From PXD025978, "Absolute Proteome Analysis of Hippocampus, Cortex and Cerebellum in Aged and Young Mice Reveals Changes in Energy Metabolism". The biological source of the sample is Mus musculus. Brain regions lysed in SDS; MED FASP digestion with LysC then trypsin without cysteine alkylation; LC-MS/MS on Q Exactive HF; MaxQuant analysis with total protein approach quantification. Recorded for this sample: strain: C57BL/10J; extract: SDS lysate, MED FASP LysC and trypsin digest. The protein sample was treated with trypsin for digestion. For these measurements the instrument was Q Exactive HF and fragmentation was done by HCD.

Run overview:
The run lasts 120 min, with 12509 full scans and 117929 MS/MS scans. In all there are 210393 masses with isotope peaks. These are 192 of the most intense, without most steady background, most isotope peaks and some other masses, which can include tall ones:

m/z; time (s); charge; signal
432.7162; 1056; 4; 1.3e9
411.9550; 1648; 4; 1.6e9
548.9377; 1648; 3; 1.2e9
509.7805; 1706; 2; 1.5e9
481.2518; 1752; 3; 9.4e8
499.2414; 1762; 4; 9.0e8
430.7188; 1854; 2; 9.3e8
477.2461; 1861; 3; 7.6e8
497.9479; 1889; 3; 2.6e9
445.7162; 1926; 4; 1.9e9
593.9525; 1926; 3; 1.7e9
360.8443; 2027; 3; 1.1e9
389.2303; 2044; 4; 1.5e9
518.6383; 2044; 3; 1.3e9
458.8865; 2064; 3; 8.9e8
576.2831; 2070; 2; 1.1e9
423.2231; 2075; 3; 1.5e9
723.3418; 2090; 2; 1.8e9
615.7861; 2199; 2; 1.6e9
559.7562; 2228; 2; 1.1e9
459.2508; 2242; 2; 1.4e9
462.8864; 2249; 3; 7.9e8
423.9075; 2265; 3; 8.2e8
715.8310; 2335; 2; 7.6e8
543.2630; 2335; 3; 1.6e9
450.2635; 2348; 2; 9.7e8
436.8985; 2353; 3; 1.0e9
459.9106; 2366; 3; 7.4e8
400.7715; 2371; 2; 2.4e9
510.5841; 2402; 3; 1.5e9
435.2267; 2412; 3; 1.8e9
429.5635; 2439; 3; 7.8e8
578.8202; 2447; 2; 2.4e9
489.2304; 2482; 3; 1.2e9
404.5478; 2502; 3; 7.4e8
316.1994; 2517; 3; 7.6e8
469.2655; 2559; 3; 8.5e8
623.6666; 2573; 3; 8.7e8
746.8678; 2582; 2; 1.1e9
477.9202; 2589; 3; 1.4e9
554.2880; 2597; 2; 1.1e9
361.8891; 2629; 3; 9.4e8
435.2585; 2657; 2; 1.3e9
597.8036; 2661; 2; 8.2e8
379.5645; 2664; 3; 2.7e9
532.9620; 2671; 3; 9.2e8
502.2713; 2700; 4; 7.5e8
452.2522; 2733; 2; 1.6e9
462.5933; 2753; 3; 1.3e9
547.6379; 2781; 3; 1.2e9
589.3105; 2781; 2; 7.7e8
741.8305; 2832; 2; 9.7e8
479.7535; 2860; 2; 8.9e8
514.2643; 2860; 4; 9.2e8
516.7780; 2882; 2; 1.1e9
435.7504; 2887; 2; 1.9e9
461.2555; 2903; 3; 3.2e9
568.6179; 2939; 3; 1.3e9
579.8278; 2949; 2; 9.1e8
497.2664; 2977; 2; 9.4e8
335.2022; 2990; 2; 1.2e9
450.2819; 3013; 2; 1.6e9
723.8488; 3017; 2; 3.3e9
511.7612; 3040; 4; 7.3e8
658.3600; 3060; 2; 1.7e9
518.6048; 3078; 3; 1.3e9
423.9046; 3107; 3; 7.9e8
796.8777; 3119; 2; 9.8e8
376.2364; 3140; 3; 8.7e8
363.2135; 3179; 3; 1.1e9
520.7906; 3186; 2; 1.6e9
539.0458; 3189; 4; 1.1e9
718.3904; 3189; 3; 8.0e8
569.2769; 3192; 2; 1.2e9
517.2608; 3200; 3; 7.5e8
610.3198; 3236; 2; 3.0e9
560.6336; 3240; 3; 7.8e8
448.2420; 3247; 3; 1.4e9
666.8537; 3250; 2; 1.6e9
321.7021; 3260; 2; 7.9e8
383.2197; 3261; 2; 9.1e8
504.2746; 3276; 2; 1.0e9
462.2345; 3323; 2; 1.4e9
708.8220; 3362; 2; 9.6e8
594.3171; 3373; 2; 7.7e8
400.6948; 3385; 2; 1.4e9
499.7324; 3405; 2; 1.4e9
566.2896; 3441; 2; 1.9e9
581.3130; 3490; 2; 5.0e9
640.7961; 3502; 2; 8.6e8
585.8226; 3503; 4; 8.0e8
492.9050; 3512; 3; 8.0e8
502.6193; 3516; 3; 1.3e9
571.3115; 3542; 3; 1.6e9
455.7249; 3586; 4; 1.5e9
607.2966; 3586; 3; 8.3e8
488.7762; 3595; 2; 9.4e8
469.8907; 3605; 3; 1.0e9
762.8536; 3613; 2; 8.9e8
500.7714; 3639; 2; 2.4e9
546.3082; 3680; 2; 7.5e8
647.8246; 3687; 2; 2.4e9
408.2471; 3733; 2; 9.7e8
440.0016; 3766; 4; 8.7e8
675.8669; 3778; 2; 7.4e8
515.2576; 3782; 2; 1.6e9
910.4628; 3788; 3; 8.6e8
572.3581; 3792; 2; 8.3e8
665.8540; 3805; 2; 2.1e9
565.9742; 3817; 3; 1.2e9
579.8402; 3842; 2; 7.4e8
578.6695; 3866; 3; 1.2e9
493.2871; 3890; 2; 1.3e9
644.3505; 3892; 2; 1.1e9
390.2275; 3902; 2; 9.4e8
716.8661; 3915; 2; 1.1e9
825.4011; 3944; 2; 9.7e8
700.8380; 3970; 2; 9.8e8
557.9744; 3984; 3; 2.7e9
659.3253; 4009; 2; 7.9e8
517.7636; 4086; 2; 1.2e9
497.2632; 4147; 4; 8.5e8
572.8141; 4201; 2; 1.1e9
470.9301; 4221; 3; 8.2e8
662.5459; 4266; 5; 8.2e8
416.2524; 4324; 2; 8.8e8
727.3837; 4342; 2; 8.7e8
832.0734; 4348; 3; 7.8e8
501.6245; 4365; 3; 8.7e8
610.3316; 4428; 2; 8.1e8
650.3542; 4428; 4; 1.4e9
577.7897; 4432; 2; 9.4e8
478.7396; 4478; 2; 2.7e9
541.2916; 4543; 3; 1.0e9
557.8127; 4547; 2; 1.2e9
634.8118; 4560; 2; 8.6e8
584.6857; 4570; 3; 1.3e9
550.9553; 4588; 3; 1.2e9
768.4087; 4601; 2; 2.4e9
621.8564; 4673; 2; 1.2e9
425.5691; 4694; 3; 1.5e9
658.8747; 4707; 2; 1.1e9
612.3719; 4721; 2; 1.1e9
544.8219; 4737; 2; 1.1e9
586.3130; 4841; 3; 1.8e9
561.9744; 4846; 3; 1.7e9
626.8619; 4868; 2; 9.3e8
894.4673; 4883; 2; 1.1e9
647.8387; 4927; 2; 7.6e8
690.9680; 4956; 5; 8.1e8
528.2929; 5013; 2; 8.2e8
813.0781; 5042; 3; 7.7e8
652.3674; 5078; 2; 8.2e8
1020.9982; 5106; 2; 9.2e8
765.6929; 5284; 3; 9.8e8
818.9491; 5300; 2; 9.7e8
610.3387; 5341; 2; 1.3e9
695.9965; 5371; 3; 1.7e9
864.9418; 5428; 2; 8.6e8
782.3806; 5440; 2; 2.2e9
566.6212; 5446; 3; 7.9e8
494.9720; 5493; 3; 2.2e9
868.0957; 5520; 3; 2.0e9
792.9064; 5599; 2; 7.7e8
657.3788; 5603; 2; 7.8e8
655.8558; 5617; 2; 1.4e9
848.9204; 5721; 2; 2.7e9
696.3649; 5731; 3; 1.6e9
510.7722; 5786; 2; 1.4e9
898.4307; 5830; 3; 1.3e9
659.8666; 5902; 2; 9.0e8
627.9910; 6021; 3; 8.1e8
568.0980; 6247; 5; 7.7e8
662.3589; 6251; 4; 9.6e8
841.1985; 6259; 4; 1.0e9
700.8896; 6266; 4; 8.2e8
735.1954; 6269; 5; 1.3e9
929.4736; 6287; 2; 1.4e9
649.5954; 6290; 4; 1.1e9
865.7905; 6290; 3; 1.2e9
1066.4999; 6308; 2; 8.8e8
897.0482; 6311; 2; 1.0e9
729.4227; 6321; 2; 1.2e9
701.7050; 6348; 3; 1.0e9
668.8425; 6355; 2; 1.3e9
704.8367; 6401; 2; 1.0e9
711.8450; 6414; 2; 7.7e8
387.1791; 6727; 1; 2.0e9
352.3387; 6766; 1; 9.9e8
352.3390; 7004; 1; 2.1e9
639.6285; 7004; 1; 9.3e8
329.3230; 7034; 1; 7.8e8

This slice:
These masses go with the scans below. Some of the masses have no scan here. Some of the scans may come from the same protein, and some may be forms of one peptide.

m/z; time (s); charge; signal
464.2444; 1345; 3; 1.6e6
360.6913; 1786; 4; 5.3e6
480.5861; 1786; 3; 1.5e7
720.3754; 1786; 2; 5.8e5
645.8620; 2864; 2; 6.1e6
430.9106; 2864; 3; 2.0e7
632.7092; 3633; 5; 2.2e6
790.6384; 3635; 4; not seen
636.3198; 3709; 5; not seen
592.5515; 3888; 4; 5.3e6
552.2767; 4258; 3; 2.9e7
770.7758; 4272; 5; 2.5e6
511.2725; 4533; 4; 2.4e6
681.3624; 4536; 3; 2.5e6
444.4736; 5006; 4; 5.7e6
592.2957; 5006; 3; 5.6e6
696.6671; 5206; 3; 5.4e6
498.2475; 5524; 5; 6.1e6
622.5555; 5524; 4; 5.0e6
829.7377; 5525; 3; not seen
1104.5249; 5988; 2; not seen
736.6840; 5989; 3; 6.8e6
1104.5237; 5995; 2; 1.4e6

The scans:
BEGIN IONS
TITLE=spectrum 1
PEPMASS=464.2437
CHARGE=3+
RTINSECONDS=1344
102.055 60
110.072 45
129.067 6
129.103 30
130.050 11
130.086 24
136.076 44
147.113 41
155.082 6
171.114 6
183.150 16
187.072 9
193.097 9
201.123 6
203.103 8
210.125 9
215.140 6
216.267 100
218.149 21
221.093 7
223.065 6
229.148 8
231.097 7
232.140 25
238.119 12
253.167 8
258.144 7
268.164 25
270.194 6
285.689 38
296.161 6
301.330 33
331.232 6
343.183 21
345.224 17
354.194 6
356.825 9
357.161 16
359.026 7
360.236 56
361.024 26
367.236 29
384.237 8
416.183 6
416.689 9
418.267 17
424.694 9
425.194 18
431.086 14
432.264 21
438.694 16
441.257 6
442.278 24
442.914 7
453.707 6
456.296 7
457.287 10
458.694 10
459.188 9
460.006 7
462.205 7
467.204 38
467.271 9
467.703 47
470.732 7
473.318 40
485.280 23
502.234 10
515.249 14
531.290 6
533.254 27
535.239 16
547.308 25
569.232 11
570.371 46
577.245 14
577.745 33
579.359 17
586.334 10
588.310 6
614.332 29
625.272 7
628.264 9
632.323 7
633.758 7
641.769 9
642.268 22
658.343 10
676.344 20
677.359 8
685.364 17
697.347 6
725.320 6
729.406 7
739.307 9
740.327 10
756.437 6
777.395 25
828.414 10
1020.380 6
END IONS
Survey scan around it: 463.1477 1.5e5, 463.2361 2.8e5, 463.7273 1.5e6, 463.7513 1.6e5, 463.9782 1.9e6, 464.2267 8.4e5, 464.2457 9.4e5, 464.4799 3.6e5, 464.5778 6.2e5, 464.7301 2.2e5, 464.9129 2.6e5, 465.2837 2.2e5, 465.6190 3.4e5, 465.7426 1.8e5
Peak annotations:
147.113 y1 +K
218.149 y2 +A
331.232 y3 +L
418.267 y4 +S
547.308 y5 +E
676.344 y6 +E
777.395 y7 +T
270.194 b2 +LR
384.237 b3 +N
485.280 b4 +T
614.332 b5 +E
129.103 y1-H2O
130.086 y1-NH3
201.123 y2-NH3
658.343 y6-H2O
253.167 b2-NH3
467.271 b4-H2O
457.287 a4
586.334 a5
102.055 imm. E
Peptide matches:
- LRNTETEESLAK	high

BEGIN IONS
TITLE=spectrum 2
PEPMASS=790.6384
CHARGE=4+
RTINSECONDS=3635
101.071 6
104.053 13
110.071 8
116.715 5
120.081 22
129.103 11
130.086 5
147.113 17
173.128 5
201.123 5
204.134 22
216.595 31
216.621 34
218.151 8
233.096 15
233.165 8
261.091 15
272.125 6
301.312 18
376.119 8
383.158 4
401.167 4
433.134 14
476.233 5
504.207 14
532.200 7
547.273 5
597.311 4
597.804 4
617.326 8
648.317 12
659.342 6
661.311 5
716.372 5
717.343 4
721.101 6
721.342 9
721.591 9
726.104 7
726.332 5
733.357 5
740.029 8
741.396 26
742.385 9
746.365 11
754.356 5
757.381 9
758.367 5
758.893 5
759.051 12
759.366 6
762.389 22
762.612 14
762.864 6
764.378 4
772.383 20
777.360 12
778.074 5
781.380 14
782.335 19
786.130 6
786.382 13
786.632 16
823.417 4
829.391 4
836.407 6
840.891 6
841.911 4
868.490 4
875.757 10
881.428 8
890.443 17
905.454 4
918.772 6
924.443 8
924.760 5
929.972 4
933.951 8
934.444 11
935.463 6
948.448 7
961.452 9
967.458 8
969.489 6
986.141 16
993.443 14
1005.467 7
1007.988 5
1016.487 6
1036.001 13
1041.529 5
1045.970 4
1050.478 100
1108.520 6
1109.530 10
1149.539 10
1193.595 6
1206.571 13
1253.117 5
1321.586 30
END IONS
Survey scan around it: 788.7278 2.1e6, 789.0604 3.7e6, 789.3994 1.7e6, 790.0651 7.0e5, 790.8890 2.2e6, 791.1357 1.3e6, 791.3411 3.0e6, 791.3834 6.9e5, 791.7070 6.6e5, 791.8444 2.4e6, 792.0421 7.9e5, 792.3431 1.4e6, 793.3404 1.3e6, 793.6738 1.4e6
Peak annotations:
147.113 y1 +K
204.134 y2 +G
840.891 y15++
890.443 y16++ +V
933.951 y17++ +S
1036.001 y19++ +GF
1109.530 y20++ +F
740.029 y20+++
1253.117 y23++ +SSI
881.428 y24+++ +H
924.443 y25+++ +E
829.391 b7
758.367 b20+++
986.141 b26+++
129.103 y1-H2O
130.086 y1-NH3
967.458 y9-NH3
233.165 a2
786.130 p-H2O++++
786.382 p-NH3++++
101.071 imm. Q
110.071 imm. H
120.081 imm. F
786.632 p-NH3++++ isotope
934.444 y17++ isotope
Peptide matches:
- LFQEHSSIFGFSVSHTTRNPRPGEEDGK	fairly high
Looks chimeric with: MEDGVGCLETAEEAK, charge 2, m/z 791.34; its peaks: y2 218.151, b2 261.091, b3 376.119, y4 476.233, y5 547.273, y6 648.317, y7 777.360, y10 1050.478, y11 1149.539, y12 1206.571, y13 1321.586

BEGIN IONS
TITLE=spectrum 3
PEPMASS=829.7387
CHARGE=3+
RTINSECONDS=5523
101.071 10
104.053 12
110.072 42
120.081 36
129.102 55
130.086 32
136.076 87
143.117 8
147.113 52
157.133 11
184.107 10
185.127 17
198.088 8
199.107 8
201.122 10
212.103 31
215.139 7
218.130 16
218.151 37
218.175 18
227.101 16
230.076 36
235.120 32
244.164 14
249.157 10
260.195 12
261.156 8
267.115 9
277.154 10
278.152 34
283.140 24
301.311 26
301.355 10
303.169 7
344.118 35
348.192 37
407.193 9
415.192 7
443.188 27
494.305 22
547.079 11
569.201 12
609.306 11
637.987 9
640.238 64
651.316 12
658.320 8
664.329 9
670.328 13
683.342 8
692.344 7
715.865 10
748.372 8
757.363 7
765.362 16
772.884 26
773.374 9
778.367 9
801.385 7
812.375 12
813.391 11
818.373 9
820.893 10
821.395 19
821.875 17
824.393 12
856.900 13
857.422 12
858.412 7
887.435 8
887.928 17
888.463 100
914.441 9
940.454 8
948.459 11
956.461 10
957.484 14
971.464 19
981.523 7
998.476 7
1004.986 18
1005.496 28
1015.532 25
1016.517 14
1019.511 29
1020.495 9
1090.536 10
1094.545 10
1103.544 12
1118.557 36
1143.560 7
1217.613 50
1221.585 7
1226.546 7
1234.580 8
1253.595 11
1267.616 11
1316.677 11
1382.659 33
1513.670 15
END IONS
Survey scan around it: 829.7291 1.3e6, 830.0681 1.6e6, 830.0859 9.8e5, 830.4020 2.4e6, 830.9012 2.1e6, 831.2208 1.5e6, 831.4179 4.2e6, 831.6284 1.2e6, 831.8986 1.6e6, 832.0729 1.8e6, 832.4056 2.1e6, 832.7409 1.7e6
Peak annotations:
147.113 y1 +K
260.195 y2 +L
494.305 y4 +PH
957.484 y8
1094.545 y9 +H
887.928 y15++
956.461 y16++ +H
1004.986 y17++ +P
185.127 b2 +LA
348.192 b3 +Y
1221.585 b10
801.385 b14++
858.412 b15++ +N
129.102 y1-H2O
130.086 y1-NH3
940.454 y8-NH3
1090.536 b9-H2O
157.133 a2
104.053 imm. M
110.072 imm. H
120.081 imm. F
136.076 imm. Y
1005.496 y17++ isotope
Peptide matches:
- LAYMPHTFFIGDHANMFPHLK	high
Looks chimeric with: DNNVVFNRFFEMK, charge 2, m/z 830.40; its peaks: b2 230.076, y2 278.152, b3 344.118, y3 407.193, b4 443.188, y7 971.464, y9 1217.613, b10 1253.595, y10 1316.677, b12 1513.670

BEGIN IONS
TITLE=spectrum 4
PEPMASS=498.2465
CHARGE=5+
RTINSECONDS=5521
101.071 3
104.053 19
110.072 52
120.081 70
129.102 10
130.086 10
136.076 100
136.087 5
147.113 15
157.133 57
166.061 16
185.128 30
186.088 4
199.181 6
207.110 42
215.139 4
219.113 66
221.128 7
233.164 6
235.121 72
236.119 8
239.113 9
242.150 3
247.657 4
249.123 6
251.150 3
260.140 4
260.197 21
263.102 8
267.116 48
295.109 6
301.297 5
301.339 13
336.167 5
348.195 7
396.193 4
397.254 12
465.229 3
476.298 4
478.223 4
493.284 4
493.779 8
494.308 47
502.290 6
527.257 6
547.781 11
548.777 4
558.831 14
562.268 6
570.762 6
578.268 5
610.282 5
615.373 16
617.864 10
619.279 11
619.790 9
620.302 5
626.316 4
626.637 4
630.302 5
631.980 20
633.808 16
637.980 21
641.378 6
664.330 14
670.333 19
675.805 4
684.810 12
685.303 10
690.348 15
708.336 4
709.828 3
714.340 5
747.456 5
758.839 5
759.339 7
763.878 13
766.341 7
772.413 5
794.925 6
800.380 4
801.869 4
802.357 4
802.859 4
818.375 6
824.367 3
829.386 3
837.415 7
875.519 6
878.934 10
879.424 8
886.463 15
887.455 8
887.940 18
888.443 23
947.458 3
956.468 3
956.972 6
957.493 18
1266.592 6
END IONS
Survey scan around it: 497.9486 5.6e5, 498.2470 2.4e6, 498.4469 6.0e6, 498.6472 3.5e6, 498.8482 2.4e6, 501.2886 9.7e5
The same neutral mass as scan 3, in a different charge state and at about the same time. Recurring here: scan 3's b2, b3, y1, y2, y4, y8, y15++ and y16++.
Peak annotations:
147.113 y1 +K
260.197 y2 +L
397.254 y3 +H
494.308 y4 +P
247.657 y4++
641.378 y5 +F
772.413 y6 +M
886.463 y7 +N
957.493 y8 +A
547.781 y9++ +H
1266.592 y11 +GD
633.808 y11++
690.348 y12++ +I
763.878 y13++ +F
837.415 y14++ +F
887.940 y15++ +T
956.468 y16++ +H
637.980 y16+++
670.333 y17+++ +P
185.128 b2 +LA
348.195 b3 +Y
129.102 y1-H2O
130.086 y1-NH3
476.298 y4-H2O
878.934 y15-H2O++
879.424 y15-NH3++
947.458 y16-H2O++
157.133 a2
186.088 int(AN)
221.128 int(TF-CO)
235.121 int(PH)
239.113 int(HT)
249.123 int(TF)
251.150 int(HL)
267.116 int(YM-CO)
295.109 int(YM)
336.167 int(PHT)
396.193 int(TFF)
630.302 int(PHTFF)
104.053 imm. M
110.072 imm. H
120.081 imm. F
136.076 imm. Y
888.443 y15++ isotope
956.972 y16++ isotope
Peptide matches:
- LAYMPHTFFIGDHANMFPHLK	high

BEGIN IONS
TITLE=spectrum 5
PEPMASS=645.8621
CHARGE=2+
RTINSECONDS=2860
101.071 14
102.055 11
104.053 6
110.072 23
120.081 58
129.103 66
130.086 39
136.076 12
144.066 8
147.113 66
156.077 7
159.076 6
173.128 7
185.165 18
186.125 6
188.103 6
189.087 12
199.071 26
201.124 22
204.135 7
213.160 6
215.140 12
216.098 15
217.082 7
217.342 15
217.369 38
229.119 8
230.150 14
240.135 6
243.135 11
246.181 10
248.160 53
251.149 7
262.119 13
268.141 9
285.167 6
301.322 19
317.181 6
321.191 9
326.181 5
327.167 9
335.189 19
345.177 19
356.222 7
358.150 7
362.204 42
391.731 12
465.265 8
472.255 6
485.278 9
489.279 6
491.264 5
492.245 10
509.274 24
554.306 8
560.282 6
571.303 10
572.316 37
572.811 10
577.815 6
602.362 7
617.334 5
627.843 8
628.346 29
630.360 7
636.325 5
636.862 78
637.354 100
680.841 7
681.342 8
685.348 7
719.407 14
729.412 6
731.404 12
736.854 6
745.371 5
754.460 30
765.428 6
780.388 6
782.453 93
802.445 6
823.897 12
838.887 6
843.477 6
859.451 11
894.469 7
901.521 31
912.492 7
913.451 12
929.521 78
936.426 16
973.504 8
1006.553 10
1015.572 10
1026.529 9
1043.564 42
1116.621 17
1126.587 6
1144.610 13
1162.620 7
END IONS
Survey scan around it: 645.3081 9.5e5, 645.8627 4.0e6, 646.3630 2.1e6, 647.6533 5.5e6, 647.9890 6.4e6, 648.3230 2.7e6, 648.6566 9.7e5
Peak annotations:
147.113 y1 +K
248.160 y2 +T
362.204 y3 +N
509.274 y4 +F
719.407 y6 +PL
1006.553 y9 +ISS
285.167 b2 +QR
485.278 b4 +IS
572.316 b5 +S
335.189 b6++ +P
782.453 b7 +L
391.731 b7++
929.521 b8 +F
465.265 b8++
1043.564 b9 +N
1144.610 b10 +T
572.811 b10++
129.103 y1-H2O
130.086 y1-NH3
230.150 y2-H2O
345.177 y3-NH3
491.264 y4-H2O
492.245 y4-NH3
268.141 b2-NH3
554.306 b5-H2O
326.181 b6-H2O++
765.428 b7-NH3
912.492 b8-NH3
1026.529 b9-NH3
101.071 a1
754.460 a7
901.521 a8
1015.572 a9
1116.621 a10
636.862 p-H2O++
637.354 p-NH3++
173.128 int(IS-CO)
188.103 int(NT-CO)
201.124 int(IS)
216.098 int(NT)
262.119 int(FN)
472.255 int(PLFN)
120.081 imm. F
Peptide matches:
- QRISSPLFNTK	high

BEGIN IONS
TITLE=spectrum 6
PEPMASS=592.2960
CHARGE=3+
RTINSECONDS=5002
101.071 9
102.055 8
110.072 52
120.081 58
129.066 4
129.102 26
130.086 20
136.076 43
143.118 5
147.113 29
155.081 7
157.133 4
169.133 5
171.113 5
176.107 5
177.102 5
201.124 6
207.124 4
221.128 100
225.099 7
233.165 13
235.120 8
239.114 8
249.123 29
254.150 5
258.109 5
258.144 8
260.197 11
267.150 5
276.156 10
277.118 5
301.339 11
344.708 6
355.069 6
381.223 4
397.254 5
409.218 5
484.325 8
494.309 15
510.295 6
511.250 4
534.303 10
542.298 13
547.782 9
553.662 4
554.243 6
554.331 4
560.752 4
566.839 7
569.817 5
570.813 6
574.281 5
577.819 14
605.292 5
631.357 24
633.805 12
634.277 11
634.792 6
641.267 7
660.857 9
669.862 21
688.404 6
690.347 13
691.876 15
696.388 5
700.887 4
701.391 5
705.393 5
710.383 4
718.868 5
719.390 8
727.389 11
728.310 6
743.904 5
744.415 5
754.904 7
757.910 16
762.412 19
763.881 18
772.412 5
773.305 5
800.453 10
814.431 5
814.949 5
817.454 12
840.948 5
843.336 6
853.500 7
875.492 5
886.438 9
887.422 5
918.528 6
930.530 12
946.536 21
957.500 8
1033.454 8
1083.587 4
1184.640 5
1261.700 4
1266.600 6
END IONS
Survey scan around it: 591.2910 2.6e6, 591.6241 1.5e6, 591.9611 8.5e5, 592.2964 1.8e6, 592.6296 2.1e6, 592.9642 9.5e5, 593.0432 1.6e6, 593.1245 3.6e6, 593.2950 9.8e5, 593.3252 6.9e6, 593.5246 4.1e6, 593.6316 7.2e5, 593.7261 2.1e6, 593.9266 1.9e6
Against scan 3, the neutral mass is about 712.33 Da lighter. The peaks in common include scan 3's y1, y2, y4 and y8.
Peak annotations:
147.113 y1 +K
260.197 y2 +L
397.254 y3 +H
494.309 y4 +P
772.412 y6 +MF
957.500 y8 +AN
547.782 y9++ +H
605.292 y10++ +D
1266.600 y11 +G
633.805 y11++
690.347 y12++ +I
763.881 y13++ +F
249.123 b2 +TF
129.102 y1-H2O
130.086 y1-NH3
221.128 a2
110.072 imm. H
120.081 imm. F
Peptide matches:
- TFFIGDHANMFPHLK	high

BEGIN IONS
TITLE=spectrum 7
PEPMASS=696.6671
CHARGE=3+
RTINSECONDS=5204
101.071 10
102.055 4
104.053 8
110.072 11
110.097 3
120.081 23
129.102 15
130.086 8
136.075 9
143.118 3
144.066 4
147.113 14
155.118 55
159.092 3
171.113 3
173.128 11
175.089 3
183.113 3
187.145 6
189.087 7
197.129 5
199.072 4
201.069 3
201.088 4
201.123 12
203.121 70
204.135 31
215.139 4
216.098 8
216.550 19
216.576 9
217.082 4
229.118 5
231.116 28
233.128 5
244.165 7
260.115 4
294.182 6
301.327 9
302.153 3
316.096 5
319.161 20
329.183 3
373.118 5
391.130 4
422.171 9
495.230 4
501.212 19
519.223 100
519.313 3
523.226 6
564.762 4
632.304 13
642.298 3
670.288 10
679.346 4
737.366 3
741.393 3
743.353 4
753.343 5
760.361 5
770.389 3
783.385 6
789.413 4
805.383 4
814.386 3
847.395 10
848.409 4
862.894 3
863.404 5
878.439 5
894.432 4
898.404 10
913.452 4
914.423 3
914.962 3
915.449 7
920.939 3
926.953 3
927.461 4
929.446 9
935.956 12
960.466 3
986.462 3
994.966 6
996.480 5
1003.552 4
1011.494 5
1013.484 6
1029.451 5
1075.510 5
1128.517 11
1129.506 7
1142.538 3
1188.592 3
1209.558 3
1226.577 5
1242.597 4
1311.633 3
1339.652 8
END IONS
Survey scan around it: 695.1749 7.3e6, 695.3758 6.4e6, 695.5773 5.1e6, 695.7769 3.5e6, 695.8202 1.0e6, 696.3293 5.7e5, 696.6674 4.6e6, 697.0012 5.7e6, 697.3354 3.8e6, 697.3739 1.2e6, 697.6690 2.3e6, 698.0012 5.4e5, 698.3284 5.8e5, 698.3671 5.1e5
Peak annotations:
147.113 y1 +K
204.135 y2 +G
319.161 y3 +N[Deamidated]
422.171 y4 +C
519.223 y5 +P
260.115 y5++
632.304 y6 +I
760.361 y7 +Q
847.395 y8 +S
1075.510 y10 +DL
1188.592 y11 +I
929.446 y17++
994.966 y18++ +M
231.116 b2 +VM
302.153 b3 +A
753.343 b7
1013.484 b9 +FI
1128.517 b10 +D
564.762 b10++
129.102 y1-H2O
130.086 y1-NH3
920.939 y17-NH3++
986.462 y18-NH3++
203.121 a2
173.128 int(LS-CO)
183.113 int(LS-H2O)
201.069 int(PC)
201.088 int(AE)
201.123 int(LS)
216.098 int(SQ)
229.118 int(ID)
316.096 int(PCN[Deamidated])
329.183 int(LSQ)
373.118 int(PCN[Deamidated]G)
101.071 imm. Q
102.055 imm. E
104.053 imm. M
110.072 imm. H
120.081 imm. F
Peptide matches:
- VMAEANHFIDLSQIPCN[Deamidated]GK	high

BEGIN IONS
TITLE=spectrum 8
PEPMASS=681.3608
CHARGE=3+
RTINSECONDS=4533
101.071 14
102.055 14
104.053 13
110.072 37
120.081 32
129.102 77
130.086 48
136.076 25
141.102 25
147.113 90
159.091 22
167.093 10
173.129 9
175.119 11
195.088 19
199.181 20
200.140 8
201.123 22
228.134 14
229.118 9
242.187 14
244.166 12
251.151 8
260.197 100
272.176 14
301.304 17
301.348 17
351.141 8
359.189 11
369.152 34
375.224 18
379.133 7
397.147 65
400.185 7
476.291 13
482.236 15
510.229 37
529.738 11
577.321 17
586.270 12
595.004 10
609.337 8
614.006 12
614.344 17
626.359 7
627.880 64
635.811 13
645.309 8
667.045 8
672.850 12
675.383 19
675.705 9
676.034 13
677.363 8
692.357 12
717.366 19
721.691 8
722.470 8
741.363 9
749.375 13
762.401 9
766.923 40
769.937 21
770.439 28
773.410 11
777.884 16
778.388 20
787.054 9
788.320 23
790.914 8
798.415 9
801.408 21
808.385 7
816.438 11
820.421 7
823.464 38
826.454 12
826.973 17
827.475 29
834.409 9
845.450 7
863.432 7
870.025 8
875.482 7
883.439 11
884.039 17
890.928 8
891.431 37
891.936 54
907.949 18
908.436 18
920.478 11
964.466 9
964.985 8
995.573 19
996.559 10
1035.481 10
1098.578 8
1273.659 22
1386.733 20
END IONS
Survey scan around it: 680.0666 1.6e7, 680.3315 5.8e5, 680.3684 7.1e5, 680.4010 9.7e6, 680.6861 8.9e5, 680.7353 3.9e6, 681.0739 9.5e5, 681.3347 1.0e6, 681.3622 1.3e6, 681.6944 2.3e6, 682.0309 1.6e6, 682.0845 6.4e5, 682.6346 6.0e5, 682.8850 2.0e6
Peak annotations:
147.113 y1 +K
260.197 y2 +L
375.224 y3 +D
627.880 y11++
766.923 y13++ +YD
823.464 y14++ +I
595.004 y15+++ +H
614.006 y16+++ +G
397.147 b4
510.229 b5 +I
788.320 b7 +YD
529.738 b9++ +NR
635.811 b11++ +IV
692.357 b12++ +L
749.375 b13++ +N
777.884 b14++ +G
891.936 b16++ +ID
129.102 y1-H2O
130.086 y1-NH3
242.187 y2-H2O
379.133 b4-H2O
369.152 a4
482.236 a5
400.185 int(NGID)
110.072 imm. H
136.076 imm. Y
614.344 y16+++ isotope
778.388 b14++ isotope
Peptide matches:
- SN[Deamidated]GHIYDNRIVLNGIDLK	fairly high

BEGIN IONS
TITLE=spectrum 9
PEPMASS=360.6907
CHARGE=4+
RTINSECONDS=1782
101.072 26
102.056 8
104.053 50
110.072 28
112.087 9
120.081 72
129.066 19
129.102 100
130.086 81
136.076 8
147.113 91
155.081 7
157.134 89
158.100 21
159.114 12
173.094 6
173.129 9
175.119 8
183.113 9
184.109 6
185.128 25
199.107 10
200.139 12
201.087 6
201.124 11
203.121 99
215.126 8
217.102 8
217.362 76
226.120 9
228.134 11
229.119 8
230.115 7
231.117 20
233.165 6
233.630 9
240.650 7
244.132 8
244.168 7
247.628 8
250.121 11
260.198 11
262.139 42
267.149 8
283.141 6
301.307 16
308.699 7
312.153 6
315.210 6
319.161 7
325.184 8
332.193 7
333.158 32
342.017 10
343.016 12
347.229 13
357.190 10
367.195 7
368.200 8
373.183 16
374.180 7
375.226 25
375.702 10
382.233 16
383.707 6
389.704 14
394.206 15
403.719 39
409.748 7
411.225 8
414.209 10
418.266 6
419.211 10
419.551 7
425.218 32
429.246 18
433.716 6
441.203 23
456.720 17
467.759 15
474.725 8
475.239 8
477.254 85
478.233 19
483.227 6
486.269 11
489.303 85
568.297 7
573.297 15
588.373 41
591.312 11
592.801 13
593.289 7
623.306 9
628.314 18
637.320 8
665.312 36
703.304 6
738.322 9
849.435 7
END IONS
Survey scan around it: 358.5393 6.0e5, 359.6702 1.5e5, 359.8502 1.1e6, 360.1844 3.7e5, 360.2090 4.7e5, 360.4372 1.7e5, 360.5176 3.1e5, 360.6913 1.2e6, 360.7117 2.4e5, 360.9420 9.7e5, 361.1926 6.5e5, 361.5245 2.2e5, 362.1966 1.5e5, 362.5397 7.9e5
Peak annotations:
147.113 y1 +K
262.139 y2 +D
375.226 y3 +L
478.233 y4 +C
591.312 y5 +L
592.801 y10++
628.314 y11++ +A
419.211 y11+++
185.128 b2 +AI
368.200 b7++
849.435 b8 +N
425.218 b8++
129.102 y1-H2O
130.086 y1-NH3
244.132 y2-H2O
573.297 y5-H2O
373.183 y7-NH3++
367.195 b4-H2O
157.134 a2
357.190 int(AER)
102.056 imm. E
110.072 imm. H
112.087 imm. R-NH3
Peptide matches:
- AIAERHGNLCLDK	high

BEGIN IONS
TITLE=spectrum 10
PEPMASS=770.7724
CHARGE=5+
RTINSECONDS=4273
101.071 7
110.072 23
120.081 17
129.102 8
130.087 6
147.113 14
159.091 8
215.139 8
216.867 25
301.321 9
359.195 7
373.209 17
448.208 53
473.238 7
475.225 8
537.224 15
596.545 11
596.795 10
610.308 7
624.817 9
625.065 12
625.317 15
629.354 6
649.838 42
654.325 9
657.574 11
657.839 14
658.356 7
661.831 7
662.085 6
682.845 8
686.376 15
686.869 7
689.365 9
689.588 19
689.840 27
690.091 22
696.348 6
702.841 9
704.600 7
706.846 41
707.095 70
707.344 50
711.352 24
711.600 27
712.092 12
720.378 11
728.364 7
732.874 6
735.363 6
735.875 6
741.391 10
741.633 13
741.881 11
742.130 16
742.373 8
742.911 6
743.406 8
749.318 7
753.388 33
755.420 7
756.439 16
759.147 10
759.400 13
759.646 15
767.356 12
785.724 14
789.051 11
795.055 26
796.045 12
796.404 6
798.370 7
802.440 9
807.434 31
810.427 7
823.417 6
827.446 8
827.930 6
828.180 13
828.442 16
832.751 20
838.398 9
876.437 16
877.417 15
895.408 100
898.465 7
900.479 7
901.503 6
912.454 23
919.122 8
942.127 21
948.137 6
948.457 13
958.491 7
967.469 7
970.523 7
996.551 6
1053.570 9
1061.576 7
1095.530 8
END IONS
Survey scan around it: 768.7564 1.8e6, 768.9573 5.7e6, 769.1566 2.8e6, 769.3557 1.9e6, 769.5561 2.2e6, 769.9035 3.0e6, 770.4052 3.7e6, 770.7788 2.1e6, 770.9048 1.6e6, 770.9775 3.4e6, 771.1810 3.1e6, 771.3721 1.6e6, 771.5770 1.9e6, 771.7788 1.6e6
Peak annotations:
147.113 y1 +K
359.195 y3 +PD
473.238 y4 +N
895.408 y8
448.208 y8++
1095.530 y10 +SI
373.209 b10+++
753.388 b14++
912.454 b17++ +FGN
654.325 b18+++ +H
795.055 b22+++
832.751 b23+++ +L
876.437 b24+++ +M
919.122 b25+++ +Q
948.137 b26+++ +S
129.102 y1-H2O
130.087 y1-NH3
686.869 b13-H2O++
537.224 int(PGMHN)
101.071 imm. Q
110.072 imm. H
120.081 imm. F
Peptide matches:
- LSDGRLRVGYVSSDFGNHPTSHLMQSIPGMHNPDK	fairly high

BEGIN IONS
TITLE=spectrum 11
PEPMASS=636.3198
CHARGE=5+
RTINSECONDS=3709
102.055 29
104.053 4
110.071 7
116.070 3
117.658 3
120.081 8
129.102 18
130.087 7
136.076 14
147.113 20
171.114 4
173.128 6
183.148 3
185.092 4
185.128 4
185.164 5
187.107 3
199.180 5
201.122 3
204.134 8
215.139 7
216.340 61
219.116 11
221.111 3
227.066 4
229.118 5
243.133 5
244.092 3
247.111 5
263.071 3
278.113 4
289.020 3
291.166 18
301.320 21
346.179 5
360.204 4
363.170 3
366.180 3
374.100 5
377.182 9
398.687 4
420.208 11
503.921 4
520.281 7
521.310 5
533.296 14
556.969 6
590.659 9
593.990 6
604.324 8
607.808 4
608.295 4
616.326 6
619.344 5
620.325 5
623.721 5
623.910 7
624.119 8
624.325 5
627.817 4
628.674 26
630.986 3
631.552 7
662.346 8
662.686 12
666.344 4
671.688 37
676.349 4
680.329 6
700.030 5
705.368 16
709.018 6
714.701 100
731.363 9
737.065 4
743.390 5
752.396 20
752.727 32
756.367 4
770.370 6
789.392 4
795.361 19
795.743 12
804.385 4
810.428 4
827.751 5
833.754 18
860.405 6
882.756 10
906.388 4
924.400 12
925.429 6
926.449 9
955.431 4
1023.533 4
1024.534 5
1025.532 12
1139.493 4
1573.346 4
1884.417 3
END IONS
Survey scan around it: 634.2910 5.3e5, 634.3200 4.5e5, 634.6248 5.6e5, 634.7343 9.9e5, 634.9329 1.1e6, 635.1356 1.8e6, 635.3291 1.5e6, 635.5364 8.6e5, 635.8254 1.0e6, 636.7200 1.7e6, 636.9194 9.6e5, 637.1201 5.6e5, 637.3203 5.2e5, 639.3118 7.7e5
Peak annotations: none made
Peptide matches: not identified

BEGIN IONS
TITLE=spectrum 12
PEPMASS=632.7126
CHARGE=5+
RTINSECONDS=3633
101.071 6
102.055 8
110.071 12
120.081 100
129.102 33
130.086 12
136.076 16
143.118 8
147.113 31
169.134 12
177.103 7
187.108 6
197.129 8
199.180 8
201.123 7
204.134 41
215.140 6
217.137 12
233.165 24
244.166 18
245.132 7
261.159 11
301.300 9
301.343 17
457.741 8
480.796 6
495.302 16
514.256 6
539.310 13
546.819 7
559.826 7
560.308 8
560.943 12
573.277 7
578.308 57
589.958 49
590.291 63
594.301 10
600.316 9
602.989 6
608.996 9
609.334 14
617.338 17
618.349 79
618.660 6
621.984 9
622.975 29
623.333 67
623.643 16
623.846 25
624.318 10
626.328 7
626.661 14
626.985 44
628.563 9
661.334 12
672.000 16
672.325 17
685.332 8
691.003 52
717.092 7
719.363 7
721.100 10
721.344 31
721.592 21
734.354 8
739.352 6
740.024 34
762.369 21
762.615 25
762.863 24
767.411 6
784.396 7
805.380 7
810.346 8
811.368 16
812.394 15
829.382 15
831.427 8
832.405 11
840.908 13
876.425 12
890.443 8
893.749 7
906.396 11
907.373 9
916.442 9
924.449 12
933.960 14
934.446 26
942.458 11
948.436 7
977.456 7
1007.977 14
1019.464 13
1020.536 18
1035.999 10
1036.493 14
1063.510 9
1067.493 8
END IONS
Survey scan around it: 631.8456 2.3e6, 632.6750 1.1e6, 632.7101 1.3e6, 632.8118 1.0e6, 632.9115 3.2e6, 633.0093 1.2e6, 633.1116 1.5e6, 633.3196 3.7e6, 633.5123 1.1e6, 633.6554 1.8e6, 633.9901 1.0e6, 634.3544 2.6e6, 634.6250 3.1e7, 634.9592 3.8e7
Same neutral mass as scan 2, in a different charge state and at about the same time. Recurring here: that scan's y1, y2, y15++, y16++, y17++, y19++, y20+++ and y25+++.
Peak annotations:
147.113 y1 +K
204.134 y2 +G
840.908 y15++
560.943 y15+++
890.443 y16++ +V
933.960 y17++ +S
622.975 y17+++
672.000 y18+++ +F
1035.999 y19++ +G
691.003 y19+++
740.024 y20+++ +F
924.449 y25+++
261.159 b2 +LF
829.382 b7
942.458 b8 +I
129.102 y1-H2O
130.086 y1-NH3
187.108 y2-NH3
832.405 y15-NH3++
811.368 b7-H2O
233.165 a2
101.071 imm. Q
102.055 imm. E
110.071 imm. H
120.081 imm. F
1036.493 y19++ isotope
Peptide matches:
- LFQEHSSIFGFSVSHTTRNPRPGEEDGK	fairly high

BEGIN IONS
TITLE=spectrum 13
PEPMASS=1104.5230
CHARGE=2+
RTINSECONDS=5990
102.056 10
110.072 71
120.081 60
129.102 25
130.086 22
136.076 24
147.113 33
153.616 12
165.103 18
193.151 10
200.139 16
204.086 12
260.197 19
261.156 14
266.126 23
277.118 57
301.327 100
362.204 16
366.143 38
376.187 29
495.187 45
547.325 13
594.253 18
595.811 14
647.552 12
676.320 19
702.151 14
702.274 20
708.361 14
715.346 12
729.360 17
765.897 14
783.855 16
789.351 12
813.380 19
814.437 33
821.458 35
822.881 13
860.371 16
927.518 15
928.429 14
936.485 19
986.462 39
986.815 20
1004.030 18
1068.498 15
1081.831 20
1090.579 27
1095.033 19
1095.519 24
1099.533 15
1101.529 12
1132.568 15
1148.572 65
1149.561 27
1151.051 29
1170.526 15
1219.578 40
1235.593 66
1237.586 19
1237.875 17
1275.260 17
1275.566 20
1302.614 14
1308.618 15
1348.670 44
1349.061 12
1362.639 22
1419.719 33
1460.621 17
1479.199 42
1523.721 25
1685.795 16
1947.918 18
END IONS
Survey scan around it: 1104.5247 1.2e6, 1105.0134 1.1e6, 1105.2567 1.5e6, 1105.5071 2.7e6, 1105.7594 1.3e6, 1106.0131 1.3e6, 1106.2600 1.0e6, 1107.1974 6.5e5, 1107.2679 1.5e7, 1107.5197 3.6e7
Peak annotations:
147.113 y1 +K
821.458 y7
936.485 y8 +D
1148.572 y10 +PD
1235.593 y11 +S
1348.670 y12 +L
1419.719 y13 +A
1685.795 y15 +CY
277.118 b2 +FE
376.187 b3 +V
860.371 b7
129.102 y1-H2O
130.086 y1-NH3
1095.519 p-H2O++
102.056 imm. E
120.081 imm. F
136.076 imm. Y
Peptide matches:
- FEVFCYALSPDDGTNFRVK	high

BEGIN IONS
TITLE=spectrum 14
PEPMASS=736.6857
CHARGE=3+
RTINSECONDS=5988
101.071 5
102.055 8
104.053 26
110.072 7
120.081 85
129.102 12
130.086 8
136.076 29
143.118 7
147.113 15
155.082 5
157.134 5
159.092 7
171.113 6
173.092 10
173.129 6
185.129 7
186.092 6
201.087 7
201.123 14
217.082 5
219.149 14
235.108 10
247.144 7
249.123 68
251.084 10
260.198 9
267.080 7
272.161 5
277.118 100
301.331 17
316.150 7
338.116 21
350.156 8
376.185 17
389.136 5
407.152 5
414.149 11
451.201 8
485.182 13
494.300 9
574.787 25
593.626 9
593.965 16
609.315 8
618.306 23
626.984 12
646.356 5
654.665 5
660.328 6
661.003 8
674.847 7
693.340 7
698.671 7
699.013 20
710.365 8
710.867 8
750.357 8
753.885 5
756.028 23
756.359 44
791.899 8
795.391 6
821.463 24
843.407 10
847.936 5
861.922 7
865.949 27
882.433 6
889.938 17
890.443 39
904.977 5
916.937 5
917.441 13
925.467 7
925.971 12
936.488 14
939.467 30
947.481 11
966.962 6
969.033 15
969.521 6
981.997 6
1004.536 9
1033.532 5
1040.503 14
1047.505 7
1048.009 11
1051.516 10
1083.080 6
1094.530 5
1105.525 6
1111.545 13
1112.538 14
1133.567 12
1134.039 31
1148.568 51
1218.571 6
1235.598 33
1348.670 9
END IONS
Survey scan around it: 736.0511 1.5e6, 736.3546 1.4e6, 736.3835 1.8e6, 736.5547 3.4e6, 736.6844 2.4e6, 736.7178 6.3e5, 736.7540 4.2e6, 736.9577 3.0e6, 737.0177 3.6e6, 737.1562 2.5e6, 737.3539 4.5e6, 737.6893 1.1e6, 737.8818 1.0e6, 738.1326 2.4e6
The same neutral mass as scan 13, at another charge and at about the same time. The peaks in common include scan 13's b2, b3, y1, y7, y8, y10, y11 and y12.
Peak annotations:
147.113 y1 +K
821.463 y7
936.488 y8 +D
1051.516 y9 +D
1148.568 y10 +P
574.787 y10++
1235.598 y11 +S
618.306 y11++
1348.670 y12 +L
674.847 y12++
710.365 y13++ +A
791.899 y14++ +Y
843.407 y15++ +C
916.937 y16++ +F
277.118 b2 +FE
376.185 b3 +V
129.102 y1-H2O
130.086 y1-NH3
1218.571 y11-NH3
249.123 a2
272.161 int(ALS)
338.116 int(CYA)
350.156 int(VFC)
414.149 int(FCY)
451.201 int(CYAL)
485.182 int(FCYA)
102.055 imm. E
120.081 imm. F
136.076 imm. Y
710.867 y13++ isotope
Peptide matches:
- FEVFCYALSPDDGTNFRVK	high
Looks chimeric with: GDRAGVLAGHDNRVSCLGVTDDGMAVATGSWDSFLK, charge 5, m/z 736.36; its peaks: y2 260.198, y4 494.300, y7 882.433, y9 1040.503, y10 1111.545

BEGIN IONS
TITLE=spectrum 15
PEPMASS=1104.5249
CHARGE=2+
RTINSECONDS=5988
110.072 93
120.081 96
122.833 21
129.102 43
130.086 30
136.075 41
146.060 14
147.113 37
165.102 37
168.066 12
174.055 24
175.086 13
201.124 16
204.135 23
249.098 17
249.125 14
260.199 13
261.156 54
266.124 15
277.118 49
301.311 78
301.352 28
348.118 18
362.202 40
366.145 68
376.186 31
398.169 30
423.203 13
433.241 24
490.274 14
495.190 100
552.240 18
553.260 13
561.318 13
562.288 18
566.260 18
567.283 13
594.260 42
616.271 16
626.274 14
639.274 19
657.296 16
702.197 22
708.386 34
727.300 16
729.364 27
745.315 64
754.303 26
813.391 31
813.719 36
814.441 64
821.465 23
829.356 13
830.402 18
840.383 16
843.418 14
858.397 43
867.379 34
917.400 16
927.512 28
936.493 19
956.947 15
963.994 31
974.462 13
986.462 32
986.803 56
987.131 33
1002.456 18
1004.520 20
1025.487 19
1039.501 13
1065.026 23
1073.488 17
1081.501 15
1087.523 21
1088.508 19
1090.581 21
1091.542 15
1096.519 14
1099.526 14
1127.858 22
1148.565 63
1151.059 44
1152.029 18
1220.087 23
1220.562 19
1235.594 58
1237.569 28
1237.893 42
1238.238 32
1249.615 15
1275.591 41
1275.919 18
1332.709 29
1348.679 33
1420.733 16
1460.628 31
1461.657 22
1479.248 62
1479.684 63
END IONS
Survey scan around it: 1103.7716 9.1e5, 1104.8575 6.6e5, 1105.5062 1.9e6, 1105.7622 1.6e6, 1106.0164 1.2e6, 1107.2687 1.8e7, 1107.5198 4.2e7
Same neutral mass as scan 14, in a different charge state and at about the same time. The peaks in common include that scan's b3, y1, y7, y8, y10, y11, y12 and y15++.
Peak annotations:
147.113 y1 +K
821.465 y7
936.493 y8 +D
1148.565 y10 +PD
1235.594 y11 +S
1348.679 y12 +L
843.418 y15++ +CYA
277.118 b2 +FE
376.186 b3 +V
626.274 b5 +FC
129.102 y1-H2O
130.086 y1-NH3
249.125 a2
120.081 imm. F
136.075 imm. Y
Peptide matches:
- FEVFCYALSPDDGTNFRVK	high

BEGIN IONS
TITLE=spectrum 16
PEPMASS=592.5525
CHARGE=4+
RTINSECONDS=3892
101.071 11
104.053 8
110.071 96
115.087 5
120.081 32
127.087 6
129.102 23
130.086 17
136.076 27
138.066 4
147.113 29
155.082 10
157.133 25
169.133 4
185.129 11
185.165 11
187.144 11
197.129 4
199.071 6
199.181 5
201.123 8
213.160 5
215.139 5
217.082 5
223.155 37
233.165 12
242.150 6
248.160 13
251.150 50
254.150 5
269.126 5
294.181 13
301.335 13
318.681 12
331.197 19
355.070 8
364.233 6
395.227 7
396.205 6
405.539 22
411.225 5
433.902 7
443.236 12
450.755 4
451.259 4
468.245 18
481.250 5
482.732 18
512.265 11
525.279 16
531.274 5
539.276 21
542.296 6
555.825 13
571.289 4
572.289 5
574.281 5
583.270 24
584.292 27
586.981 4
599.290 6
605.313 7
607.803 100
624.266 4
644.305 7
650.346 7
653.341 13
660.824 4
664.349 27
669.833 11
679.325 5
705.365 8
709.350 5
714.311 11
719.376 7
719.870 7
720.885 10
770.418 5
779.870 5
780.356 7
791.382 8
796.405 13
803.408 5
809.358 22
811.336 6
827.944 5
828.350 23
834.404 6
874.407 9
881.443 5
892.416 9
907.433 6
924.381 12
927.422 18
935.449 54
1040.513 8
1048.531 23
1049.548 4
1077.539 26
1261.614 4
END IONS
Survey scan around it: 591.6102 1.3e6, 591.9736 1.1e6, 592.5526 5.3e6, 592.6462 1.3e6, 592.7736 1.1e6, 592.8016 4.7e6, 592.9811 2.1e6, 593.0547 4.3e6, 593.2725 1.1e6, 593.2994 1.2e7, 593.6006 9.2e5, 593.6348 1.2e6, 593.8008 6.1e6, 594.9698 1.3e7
Peak annotations:
147.113 y1 +K
248.160 y2 +T
411.225 y3 +Y
468.245 y4 +G
583.270 y5 +N[Deamidated]
714.311 y6 +M
828.350 y7 +N
927.422 y8 +V
1040.513 y9 +L
664.349 b6
907.433 b8 +QD
482.732 b9++ +G
1077.539 b10 +I
539.276 b10++
607.803 b11++ +H
405.539 b11+++
443.236 b12+++ +I
720.885 b13++ +L
770.418 b14++ +V
129.102 y1-H2O
130.086 y1-NH3
811.336 y7-NH3
779.870 y14-NH3++
599.290 b11-NH3++
115.087 a2
1049.548 a10
185.165 int(LV-CO)
213.160 int(LV)
223.155 int(IH-CO)
251.150 int(IH)
364.233 int(IHI)
101.071 imm. Q
104.053 imm. M
110.071 imm. H
136.076 imm. Y
Peptide matches:
- AADRIHQDGIHILVNMN[Deamidated]GYTK	high

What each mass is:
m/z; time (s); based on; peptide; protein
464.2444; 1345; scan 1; LRNTETEESLAK; Guk1
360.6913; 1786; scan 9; AIAERHGNLCLDK; Ogt
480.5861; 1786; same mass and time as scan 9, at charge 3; AIAERHGNLCLDK; Ogt
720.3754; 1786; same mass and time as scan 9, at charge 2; AIAERHGNLCLDK; Ogt
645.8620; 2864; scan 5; QRISSPLFNTK; Ogt
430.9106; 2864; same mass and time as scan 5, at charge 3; QRISSPLFNTK; Ogt
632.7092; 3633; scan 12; LFQEHSSIFGFSVSHTTRNPRPGEEDGK; Guk1
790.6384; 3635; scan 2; LFQEHSSIFGFSVSHTTRNPRPGEEDGK; Guk1
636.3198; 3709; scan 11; unknown; -
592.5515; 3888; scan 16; AADRIHQDGIHILVNMN[Deamidated]GYTK; Ogt
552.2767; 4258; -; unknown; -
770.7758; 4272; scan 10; LSDGRLRVGYVSSDFGNHPTSHLMQSIPGMHNPDK; Ogt
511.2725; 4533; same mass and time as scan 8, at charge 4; SN[Deamidated]GHIYDNRIVLNGIDLK; Ogt
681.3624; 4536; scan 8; SN[Deamidated]GHIYDNRIVLNGIDLK; Ogt
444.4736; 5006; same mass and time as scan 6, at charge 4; TFFIGDHANMFPHLK; Ogt
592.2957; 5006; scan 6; TFFIGDHANMFPHLK; Ogt
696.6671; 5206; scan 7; VMAEANHFIDLSQIPCN[Deamidated]GK; Ogt
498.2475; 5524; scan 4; LAYMPHTFFIGDHANMFPHLK; Ogt
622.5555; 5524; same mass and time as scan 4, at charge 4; LAYMPHTFFIGDHANMFPHLK; Ogt
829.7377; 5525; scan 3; LAYMPHTFFIGDHANMFPHLK; Ogt
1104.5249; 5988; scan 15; FEVFCYALSPDDGTNFRVK; Ogt
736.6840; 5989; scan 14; FEVFCYALSPDDGTNFRVK; Ogt
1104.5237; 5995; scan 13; FEVFCYALSPDDGTNFRVK; Ogt

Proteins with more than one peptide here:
- Scans 1, 2 and 12: 2 peptides of Guanylate kinase (Guk1, Q64520). These scans cover residues 24-51 and 136-147 of its 198 residues.
- Scans 3, 4, 5, 6, 7, 8, 9, 10, 13, 14, 15 and 16: 9 peptides of UDP-N-acetylglucosamine--peptide N-acetylglucosaminyltransferase 110 kDa subunit (Ogt, Q8CGY8). These scans cover residues 522-534, 551-644, 696-716, 725-742 and 1000-1010 of its 1046 residues.